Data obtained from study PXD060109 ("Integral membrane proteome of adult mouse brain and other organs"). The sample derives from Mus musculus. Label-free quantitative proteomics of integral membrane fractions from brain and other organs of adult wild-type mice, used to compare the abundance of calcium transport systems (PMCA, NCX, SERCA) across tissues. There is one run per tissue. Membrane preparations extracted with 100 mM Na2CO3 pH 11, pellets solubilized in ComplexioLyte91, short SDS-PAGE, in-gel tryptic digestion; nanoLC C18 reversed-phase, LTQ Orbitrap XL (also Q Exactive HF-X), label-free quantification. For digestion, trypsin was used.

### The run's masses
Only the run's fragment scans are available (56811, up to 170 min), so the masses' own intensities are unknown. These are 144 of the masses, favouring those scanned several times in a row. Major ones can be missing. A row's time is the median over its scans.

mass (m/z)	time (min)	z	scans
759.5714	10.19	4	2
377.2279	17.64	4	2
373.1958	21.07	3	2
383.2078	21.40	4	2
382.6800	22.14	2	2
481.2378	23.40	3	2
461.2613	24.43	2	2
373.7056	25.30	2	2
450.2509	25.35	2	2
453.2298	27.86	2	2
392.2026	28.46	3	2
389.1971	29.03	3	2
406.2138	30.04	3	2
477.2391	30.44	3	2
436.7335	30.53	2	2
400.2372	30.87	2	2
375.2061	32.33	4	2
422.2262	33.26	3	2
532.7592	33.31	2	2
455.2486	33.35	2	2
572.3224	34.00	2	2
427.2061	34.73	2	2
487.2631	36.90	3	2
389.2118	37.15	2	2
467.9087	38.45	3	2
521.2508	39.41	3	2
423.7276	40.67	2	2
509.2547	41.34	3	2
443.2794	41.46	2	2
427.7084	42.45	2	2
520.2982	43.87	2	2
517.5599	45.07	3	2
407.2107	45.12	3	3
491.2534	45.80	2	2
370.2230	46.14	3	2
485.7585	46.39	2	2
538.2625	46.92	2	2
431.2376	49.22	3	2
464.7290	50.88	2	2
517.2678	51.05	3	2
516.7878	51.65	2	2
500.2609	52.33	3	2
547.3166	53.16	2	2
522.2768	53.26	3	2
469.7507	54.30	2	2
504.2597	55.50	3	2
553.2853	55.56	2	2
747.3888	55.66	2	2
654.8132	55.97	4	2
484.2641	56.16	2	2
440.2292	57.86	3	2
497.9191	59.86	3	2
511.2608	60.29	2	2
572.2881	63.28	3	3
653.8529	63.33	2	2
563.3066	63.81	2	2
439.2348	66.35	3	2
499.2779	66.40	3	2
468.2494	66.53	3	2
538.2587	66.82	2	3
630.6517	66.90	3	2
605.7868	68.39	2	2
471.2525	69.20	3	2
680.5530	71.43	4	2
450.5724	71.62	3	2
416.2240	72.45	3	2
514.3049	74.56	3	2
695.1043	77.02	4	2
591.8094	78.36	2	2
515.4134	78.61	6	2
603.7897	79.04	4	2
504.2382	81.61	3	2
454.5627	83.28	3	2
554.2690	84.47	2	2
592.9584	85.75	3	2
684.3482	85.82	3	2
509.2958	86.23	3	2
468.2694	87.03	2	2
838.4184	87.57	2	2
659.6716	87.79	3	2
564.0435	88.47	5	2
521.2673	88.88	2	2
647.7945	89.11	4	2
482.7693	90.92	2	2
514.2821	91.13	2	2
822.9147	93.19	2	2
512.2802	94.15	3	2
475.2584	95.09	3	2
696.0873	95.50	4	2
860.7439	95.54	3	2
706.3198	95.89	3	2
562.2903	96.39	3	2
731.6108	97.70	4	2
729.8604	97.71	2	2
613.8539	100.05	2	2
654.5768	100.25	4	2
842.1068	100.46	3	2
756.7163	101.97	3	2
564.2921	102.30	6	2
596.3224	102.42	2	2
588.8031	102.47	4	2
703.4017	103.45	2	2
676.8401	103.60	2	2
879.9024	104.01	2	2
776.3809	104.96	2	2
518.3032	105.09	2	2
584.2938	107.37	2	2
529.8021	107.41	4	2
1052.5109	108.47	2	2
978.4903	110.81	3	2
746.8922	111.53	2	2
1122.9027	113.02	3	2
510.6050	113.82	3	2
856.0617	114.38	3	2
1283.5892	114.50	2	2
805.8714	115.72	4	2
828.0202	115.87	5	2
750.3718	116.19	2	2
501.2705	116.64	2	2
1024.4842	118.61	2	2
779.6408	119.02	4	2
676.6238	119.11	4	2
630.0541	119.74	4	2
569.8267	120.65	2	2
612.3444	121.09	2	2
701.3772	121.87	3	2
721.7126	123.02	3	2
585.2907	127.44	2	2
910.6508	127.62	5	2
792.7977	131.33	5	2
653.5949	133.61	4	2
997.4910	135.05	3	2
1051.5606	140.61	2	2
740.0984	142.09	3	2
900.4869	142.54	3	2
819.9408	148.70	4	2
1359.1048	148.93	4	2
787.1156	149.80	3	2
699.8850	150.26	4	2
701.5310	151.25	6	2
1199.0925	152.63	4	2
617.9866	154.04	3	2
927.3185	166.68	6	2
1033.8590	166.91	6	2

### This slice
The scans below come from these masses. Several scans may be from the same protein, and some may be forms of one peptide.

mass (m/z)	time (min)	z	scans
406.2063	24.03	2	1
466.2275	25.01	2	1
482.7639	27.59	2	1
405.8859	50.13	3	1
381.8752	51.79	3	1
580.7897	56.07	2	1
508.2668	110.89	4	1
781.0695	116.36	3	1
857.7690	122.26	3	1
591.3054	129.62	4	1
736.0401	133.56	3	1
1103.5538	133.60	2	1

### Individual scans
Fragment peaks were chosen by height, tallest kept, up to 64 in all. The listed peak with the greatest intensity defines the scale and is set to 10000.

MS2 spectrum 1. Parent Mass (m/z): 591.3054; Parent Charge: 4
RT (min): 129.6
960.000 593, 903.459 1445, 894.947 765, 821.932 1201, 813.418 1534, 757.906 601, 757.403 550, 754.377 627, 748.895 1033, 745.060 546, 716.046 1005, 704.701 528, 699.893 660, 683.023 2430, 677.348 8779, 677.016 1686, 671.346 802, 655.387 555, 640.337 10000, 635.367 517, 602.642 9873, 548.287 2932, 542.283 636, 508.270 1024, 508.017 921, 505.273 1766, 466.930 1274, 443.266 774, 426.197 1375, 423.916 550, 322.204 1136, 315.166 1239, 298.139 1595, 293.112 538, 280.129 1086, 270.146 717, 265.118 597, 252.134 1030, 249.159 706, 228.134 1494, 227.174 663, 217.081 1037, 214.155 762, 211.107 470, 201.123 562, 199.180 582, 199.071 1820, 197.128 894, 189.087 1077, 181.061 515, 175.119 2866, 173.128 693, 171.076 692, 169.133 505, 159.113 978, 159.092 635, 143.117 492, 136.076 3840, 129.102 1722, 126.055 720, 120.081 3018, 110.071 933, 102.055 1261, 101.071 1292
What it could be:
1. ESVQLYEDEVRELEQALRR 0.99
Source protein: Synemin (Synm, Q70IV5)
Labelled peaks:
imm(Q) 101.071
a1 102.055
imm(Y) 136.076
y1 175.119
a2 189.087
b2-H2O 199.071
b2 217.081
internal-VQ 228.134
internal-YE-CO 265.118
internal-YE 293.112
b3-H2O 298.139
internal-SVQ 315.166
y5++ 322.204
y10+++ 423.916
b4-H2O 426.197
y7++ 443.266
y11+++ 466.930
y12+++ 505.273
y13+++ 548.287
y14+++ 602.642
y10++ 635.367
y15+++ 640.337
y16+++ 683.023
y11++ 699.893
y17+++ 716.046
y18+++ 745.060
y12-NH3++ 748.895
y12++ 757.403
y12++ isotope 757.906
y13-NH3++ 813.418
y13++ 821.932
y14-NH3++ 894.947
y14++ 903.459
y15++ 960.000

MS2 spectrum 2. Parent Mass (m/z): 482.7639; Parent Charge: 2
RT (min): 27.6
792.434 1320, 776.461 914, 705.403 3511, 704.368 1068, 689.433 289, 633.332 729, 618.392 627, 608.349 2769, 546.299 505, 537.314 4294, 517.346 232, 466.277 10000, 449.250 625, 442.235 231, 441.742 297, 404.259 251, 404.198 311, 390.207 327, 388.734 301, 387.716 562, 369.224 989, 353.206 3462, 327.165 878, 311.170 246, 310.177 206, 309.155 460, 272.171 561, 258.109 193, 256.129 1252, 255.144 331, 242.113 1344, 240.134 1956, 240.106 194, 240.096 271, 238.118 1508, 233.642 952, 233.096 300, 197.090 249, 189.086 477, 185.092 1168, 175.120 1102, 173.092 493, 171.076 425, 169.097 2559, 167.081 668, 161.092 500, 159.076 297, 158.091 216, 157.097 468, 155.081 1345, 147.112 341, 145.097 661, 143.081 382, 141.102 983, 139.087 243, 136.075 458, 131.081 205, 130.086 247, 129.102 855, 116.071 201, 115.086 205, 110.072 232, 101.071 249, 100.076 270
What it could be:
1. ATSPAAPPPR 0.99
Source protein: Synemin (Synm, Q70IV5)
Labelled peaks:
internal-AA-CO 115.086
internal-PA-CO 141.102
internal-AA 143.081
a2 145.097
b2-H2O 155.081
internal-SP-CO 157.097
y1-NH3 158.091
internal-TS-CO 161.092
internal-SP-H2O 167.081
internal-PA 169.097
internal-TS-H2O 171.076
b2 173.092
y1 175.120
internal-SP 185.092
internal-TS 189.086
internal-SPA-H2O 238.118
internal-PAA 240.134
b3-H2O 242.113
y2-NH3 255.144
internal-SPA 256.129
y2 272.171
internal-SPAA 327.165
y7++ 353.206
y3 369.224
y8-H2O++ 387.716
y4-NH3 449.250
y4 466.277
y5 537.314
y6 608.349
y7 705.403
y8 792.434
Further peaks fit a co-eluting peptide: EMASGVNTR, 2+, precursor 482.73. Ions: y3 390.207, y5 546.299, y6 633.332, y7 704.368

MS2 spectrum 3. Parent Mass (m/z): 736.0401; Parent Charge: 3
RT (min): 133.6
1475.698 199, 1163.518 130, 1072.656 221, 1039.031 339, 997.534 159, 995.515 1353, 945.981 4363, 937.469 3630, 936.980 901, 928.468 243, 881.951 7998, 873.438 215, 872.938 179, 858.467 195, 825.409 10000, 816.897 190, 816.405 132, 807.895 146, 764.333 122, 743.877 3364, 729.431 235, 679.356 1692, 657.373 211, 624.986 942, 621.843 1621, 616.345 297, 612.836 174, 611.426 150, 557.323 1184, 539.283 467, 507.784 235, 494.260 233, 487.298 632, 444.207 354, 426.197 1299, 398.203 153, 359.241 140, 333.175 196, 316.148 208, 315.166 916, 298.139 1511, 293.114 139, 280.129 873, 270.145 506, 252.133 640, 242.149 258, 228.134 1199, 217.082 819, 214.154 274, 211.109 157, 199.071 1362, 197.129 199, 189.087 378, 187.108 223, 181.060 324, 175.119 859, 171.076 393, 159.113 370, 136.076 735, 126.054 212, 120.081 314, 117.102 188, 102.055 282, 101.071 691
Against scan 1, the neutral mass is about 156.09 Da lighter. Shared peaks include scan 1's b2 and y1. Shifted by that mass, divided by the ion's charge: scan 1's y10++ to 557.323 (y9++ here), y11++ to 621.843 (y10++ here), y12++ to 679.356 (y11++ here), y13++ to 743.877 (y12++ here), y14++ to 825.409 (y13++ here).
What it could be:
1. ESVQLYEDEVRELEQALR 0.99
Source protein: Synemin (Synm, Q70IV5)
Labelled peaks:
imm(Q) 101.071
a1 102.055
imm(Y) 136.076
internal-SV-CO 159.113
y1 175.119
internal-SV 187.108
a2 189.087
b2-H2O 199.071
internal-QL-CO 214.154
b2 217.082
internal-VQ 228.134
internal-QL 242.149
internal-YE 293.114
b3-H2O 298.139
internal-SVQ 315.166
b3 316.148
y3 359.241
b4-H2O 426.197
b4 444.207
y4 487.298
y8++ 507.784
b5-H2O 539.283
y9++ 557.323
y10-H2O++ 612.836
y5 616.345
y10++ 621.843
y11++ 679.356
y6 729.431
y12++ 743.877
y13-H2O++ 816.405
y13-NH3++ 816.897
y13++ 825.409
y7 858.467
y14-NH3++ 873.438
y14++ 881.951
y15-H2O++ 936.980
y15-NH3++ 937.469
y15++ 945.981
y16++ 995.515
y8-NH3 997.534
y17++ 1039.031

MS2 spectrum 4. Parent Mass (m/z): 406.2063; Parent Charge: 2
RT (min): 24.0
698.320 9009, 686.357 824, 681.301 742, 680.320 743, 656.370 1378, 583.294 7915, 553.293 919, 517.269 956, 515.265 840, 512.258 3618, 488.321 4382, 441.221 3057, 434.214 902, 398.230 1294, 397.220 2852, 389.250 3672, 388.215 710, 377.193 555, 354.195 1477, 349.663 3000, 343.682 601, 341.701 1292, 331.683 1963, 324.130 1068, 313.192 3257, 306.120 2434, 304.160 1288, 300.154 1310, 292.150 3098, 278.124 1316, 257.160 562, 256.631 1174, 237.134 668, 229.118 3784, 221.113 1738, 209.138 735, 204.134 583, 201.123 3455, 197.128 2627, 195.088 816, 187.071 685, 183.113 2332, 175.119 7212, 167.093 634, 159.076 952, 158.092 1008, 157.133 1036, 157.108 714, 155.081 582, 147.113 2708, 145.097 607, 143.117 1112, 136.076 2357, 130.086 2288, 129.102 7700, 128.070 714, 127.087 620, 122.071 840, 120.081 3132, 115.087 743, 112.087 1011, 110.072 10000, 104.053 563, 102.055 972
What it could be:
1. LDAAHER 0.99
Source protein: Synemin (Synm, Q70IV5)
Labelled peaks:
imm(E) 102.055
imm(H) 110.072
imm(R-NH3) 112.087
y1-H2O 157.108
y1-NH3 158.092
internal-DA-CO 159.076
y1 175.119
internal-DA 187.071
a2 201.123
b2 229.118
y4++ 256.631
y5++ 292.150
b3 300.154
y2 304.160
y6++ 349.663
y3 441.221
y4 512.258
y5 583.294
y6 698.320

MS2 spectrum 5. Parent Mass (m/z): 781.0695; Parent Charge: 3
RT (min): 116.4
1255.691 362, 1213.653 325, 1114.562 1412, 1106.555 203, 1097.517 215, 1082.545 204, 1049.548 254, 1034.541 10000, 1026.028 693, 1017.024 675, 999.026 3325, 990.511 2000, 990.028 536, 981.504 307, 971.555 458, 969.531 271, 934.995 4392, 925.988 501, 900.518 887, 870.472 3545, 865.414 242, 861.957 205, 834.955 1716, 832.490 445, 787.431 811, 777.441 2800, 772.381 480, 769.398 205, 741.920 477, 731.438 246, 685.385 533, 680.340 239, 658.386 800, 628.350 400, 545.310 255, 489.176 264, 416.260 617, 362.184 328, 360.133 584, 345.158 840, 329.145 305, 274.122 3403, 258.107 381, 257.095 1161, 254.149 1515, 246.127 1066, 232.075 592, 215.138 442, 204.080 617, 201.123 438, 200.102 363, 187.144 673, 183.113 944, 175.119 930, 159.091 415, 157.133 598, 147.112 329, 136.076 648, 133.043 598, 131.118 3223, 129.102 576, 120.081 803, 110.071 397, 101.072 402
What it could be:
1. LC[+57.0215]AQEADALRNQALELEQLR 0.99
Source protein: Synemin (Synm, Q70IV5)
Labelled peaks:
imm(Q) 101.072
imm(C(cam)) 133.043
y1 175.119
internal-AQ 200.102
internal-C[+57.0215]A-CO 204.080
internal-C[+57.0215]A 232.075
a2 246.127
internal-QE 258.107
b2 274.122
internal-AQE 329.145
b3 345.158
internal-C[+57.0215]AQ 360.133
y3 416.260
internal-C[+57.0215]AQE 489.176
y4 545.310
y5 658.386
y11++ 685.385
y12++ 741.920
y13++ 777.441
y6 787.431
y14++ 834.955
y15-NH3++ 861.957
y15++ 870.472
y7 900.518
y16-H2O++ 925.988
y16++ 934.995
y8 971.555
y17-H2O++ 990.028
y17-NH3++ 990.511
y17++ 999.026
y18-NH3++ 1026.028
y18++ 1034.541
y19++ 1114.562
y10 1213.653

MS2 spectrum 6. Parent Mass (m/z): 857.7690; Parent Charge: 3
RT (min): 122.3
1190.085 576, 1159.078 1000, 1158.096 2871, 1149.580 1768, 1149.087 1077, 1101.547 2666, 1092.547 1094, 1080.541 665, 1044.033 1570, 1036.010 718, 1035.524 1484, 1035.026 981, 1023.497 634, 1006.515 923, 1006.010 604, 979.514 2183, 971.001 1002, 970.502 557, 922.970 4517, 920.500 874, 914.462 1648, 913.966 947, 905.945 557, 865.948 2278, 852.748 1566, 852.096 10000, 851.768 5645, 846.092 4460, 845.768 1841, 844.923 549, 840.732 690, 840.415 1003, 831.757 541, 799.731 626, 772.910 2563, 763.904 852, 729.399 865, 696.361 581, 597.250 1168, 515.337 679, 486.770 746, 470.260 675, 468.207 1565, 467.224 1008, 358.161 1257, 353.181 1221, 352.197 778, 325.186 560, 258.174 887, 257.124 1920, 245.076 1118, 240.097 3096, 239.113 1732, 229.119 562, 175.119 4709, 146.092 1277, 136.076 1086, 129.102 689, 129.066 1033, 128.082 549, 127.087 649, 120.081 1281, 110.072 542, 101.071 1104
What it could be:
1. QQLDELNWSTALAEGERDALRR 0.99
Source protein: Synemin (Synm, Q70IV5)
Labelled peaks:
a1 101.071
y1 175.119
internal-LD 229.119
b2-H2O 239.113
b2-NH3 240.097
internal-DE 245.076
b2 257.124
y4++ 258.174
b3-H2O 352.197
b3-NH3 353.181
internal-LDE 358.161
b4-H2O 467.224
b4-NH3 468.207
y8++ 486.770
y4 515.337
b5-NH3 597.250
y13++ 729.399
y14-H2O++ 763.904
y14++ 772.910
precursor-H2O+++ 851.768
precursor-NH3+++ 852.096
y15++ 865.948
y16-H2O++ 913.966
y16-NH3++ 914.462
y16++ 922.970
y17-H2O++ 970.502
y17-NH3++ 971.001
y17++ 979.514
y18-H2O++ 1035.026
y18-NH3++ 1035.524
y18++ 1044.033
y19-H2O++ 1092.547
y19++ 1101.547
y20-H2O++ 1149.087
y20-NH3++ 1149.580
y20++ 1158.096
b21-H2O++ 1190.085

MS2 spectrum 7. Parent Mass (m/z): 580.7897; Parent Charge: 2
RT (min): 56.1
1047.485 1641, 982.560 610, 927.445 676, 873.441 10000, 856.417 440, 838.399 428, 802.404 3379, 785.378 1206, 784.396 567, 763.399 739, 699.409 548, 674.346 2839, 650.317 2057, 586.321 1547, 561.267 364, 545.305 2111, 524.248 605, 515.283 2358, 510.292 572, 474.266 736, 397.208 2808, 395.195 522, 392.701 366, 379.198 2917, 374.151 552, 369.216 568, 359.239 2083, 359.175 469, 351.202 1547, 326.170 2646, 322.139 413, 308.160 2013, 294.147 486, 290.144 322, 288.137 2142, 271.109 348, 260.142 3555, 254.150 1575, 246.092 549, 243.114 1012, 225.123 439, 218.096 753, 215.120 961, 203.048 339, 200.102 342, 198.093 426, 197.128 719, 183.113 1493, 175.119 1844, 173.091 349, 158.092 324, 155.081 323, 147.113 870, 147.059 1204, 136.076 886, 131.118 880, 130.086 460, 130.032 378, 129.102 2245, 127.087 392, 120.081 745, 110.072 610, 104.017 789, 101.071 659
What it could be:
1. LC[+71.0371]AQEADALR 0.90
Source protein: Synemin (Synm, Q70IV5)
Labelled peaks:
imm(Q) 101.071
y1-NH3 158.092
y1 175.119
internal-AQ 200.102
internal-C[+71.0371]A-CO 218.096
internal-C[+71.0371]A 246.092
a2 260.142
b2 288.137
b3 359.175
y3 359.239
internal-C[+71.0371]AQ 374.151
y7-H2O++ 392.701
y4 474.266
y9++ 524.248
y5 545.305
y6 674.346
y7-H2O 784.396
y7-NH3 785.378
y7 802.404
y8-NH3 856.417
y8 873.441
y9 1047.485

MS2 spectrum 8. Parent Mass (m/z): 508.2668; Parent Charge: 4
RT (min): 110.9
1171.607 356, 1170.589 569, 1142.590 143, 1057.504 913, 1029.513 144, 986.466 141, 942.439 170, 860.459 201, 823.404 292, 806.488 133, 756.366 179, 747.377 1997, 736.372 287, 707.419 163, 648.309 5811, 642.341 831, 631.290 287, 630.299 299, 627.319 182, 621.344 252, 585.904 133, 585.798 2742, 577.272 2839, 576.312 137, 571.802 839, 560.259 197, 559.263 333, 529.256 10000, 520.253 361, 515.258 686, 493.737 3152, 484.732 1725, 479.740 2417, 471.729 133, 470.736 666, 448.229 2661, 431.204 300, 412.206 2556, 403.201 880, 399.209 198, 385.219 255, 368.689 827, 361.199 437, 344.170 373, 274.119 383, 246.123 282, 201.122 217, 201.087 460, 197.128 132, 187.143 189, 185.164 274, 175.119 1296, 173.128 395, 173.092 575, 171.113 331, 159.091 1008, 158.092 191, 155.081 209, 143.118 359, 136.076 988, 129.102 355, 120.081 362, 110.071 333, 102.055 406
What it could be:
1. LRDVHDSYALLVAESWR 0.99
Source protein: Synemin (Synm, Q70IV5)
Labelled peaks:
imm(E) 102.055
imm(H) 110.071
imm(Y) 136.076
internal-VA-CO 143.118
y1-NH3 158.092
imm(W) 159.091
internal-VA 171.113
internal-AE-CO 173.092
y1 175.119
internal-AE 201.087
internal-SW-CO 246.123
internal-SW 274.119
y2-NH3 344.170
y2 361.199
b6++ 368.689
b3 385.219
b7-H2O++ 403.201
b7++ 412.206
y3-NH3 431.204
y3 448.229
b8-H2O++ 484.732
b8++ 493.737
b9-H2O++ 520.253
b9++ 529.256
y4-H2O 559.263
y4 577.272
b10++ 585.798
b5 621.344
y5-H2O 630.299
b11++ 642.341
y5 648.309
b6 736.372
y6 747.377
b7 823.404
y7 860.459
b8 986.466
a9 1029.513
b9 1057.504
a10 1142.590
b10 1170.589

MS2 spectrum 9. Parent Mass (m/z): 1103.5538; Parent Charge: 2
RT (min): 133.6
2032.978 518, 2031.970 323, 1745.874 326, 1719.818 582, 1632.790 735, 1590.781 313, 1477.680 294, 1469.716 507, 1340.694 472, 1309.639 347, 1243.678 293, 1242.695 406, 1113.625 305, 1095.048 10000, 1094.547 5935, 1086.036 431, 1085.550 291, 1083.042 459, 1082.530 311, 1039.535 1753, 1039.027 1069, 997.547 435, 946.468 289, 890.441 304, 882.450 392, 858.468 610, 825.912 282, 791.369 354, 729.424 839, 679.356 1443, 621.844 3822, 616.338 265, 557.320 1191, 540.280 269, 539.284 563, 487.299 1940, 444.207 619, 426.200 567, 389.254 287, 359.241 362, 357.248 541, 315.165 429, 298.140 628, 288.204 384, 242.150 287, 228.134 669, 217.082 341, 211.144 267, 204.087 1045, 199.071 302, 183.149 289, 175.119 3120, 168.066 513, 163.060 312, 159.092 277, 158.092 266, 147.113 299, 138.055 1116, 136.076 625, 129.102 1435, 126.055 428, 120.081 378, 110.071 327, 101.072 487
Same neutral mass as scan 3, in a different charge state and at about the same time. Shared peaks include that scan's y4, y5, y6, y7, y9++, y10++, y11++ and y17++.
What it could be:
1. ESVQLYEDEVRELEQALR 0.99
Source protein: Synemin (Synm, Q70IV5)
Labelled peaks:
imm(Q) 101.072
imm(Y) 136.076
y1-NH3 158.092
y1 175.119
b2-H2O 199.071
b2 217.082
internal-VQ 228.134
internal-QL 242.150
y2 288.204
b3-H2O 298.140
internal-SVQ 315.165
y3 359.241
b4-H2O 426.200
b4 444.207
y4 487.299
b5-H2O 539.284
y9++ 557.320
y5 616.338
y10++ 621.844
y11++ 679.356
y6 729.424
y7 858.468
y8-NH3 997.547
y17++ 1039.027
y17++ isotope 1039.535
precursor-H2O++ 1094.547
precursor-NH3++ 1095.048
y9 1113.625
y10 1242.695
y11-NH3 1340.694
y12-NH3 1469.716
b12 1477.680
b13 1590.781
y13-NH3 1632.790
b14 1719.818
y14-NH3 1745.874
b17 2031.970
b17 isotope 2032.978

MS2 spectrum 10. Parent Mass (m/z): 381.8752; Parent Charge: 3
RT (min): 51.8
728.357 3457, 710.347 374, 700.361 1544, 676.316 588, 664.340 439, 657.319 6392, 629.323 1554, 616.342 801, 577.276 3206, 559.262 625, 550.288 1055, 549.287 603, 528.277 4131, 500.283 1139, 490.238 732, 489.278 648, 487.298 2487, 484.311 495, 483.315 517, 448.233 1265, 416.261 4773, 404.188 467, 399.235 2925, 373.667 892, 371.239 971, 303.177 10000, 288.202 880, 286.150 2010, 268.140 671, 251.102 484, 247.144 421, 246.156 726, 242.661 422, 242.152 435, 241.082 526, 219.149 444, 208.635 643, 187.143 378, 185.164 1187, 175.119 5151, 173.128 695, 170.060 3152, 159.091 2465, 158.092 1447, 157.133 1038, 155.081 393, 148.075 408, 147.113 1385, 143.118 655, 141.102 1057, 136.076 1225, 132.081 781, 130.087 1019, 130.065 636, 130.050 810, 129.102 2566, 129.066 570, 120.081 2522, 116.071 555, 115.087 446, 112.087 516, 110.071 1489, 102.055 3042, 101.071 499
What it could be:
1. RELEEALGAR 0.99
Source protein: Synemin (Synm, Q70IV5)
Labelled peaks:
internal-GA-CO 101.071
imm(E) 102.055
imm(R-NH3) 112.087
internal-GA 129.066
y1-NH3 158.092
y1 175.119
y4++ 208.635
y2 246.156
b2-H2O 268.140
b2 286.150
y3 303.177
a3 371.239
b3 399.235
y4 416.261
y5 487.298
a4 500.283
b4 528.277
y6 616.342
a5 629.323
b5 657.319
a6 700.361
b6-H2O 710.347
b6 728.357

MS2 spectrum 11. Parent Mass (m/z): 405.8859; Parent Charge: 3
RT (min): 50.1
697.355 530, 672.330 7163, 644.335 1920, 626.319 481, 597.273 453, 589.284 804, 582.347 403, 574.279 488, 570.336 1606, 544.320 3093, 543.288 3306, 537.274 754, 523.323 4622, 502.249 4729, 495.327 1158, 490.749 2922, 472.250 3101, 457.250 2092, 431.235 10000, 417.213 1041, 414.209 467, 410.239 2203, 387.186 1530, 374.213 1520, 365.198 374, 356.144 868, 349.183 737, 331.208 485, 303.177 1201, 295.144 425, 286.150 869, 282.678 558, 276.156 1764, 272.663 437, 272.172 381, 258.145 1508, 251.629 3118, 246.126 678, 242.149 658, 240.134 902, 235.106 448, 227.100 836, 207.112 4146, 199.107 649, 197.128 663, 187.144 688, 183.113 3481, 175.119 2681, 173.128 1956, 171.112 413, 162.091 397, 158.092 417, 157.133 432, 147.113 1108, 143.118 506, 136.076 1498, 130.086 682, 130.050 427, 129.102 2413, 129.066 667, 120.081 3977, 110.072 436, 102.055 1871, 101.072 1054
What it could be:
1. SRLDAELGAQR 0.99
Source protein: Synemin (Synm, Q70IV5)
Labelled peaks:
imm(Q) 101.072
imm(E) 102.055
y1-NH3 158.092
y1 175.119
internal-LGA 242.149
y5++ 272.663
y2-NH3 286.150
y2 303.177
y3 374.213
y4-NH3 414.209
y4 431.235
b4 472.250
b5 543.288
y5 544.320
a6 644.335
b6 672.330

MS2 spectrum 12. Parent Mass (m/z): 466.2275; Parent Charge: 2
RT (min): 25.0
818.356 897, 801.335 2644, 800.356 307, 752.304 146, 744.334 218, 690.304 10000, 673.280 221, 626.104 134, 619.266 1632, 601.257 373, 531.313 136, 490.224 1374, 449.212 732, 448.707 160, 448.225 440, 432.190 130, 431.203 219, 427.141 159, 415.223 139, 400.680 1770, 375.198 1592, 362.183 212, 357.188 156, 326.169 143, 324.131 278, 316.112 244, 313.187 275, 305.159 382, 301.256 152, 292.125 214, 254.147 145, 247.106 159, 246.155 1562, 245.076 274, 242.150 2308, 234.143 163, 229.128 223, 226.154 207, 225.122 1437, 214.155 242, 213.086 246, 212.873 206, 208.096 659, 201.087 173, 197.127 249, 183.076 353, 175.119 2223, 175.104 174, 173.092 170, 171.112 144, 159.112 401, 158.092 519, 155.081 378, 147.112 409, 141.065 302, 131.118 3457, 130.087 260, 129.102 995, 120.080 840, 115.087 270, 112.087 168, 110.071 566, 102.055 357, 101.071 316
What it could be:
1. LQAEDEAR 0.99
Source protein: Synemin (Synm, Q70IV5)
Labelled peaks:
imm(Q) 101.071
imm(E) 102.055
imm(R-NH3) 112.087
y1-NH3 158.092
internal-AE-CO 173.092
y1 175.119
internal-AE-H2O 183.076
internal-AE 201.087
a2 214.155
b2-NH3 225.122
y2-NH3 229.128
b2 242.150
internal-ED 245.076
y2 246.155
b3 313.187
internal-AED 316.112
y3-H2O 357.188
y3 375.198
y7-H2O++ 400.680
y4 490.224
y5-H2O 601.257
y5 619.266
y6-NH3 673.280
y6 690.304
y7-H2O 800.356
y7-NH3 801.335
y7 818.356

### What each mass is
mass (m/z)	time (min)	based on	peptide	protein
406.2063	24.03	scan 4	LDAAHER	Synm
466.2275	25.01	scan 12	LQAEDEAR	Synm
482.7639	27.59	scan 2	ATSPAAPPPR	Synm
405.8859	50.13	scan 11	SRLDAELGAQR	Synm
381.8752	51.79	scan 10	RELEEALGAR	Synm
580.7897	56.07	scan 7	LC[+71.0371]AQEADALR	Synm
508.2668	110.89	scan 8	LRDVHDSYALLVAESWR	Synm
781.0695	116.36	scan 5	LC[+57.0215]AQEADALRNQALELEQLR	Synm
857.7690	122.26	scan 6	QQLDELNWSTALAEGERDALRR	Synm
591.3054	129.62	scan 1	ESVQLYEDEVRELEQALRR	Synm
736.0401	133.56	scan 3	ESVQLYEDEVRELEQALR	Synm
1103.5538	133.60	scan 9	ESVQLYEDEVRELEQALR	Synm

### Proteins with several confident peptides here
- Scans 1, 2, 3, 4, 5, 6, 7, 8, 9, 10, 11 and 12: 11 peptides of Synemin (Synm, Q70IV5). These scans cover residues 69-90, 107-127, 144-150, 170-215 and 221-248 of its 1561 residues.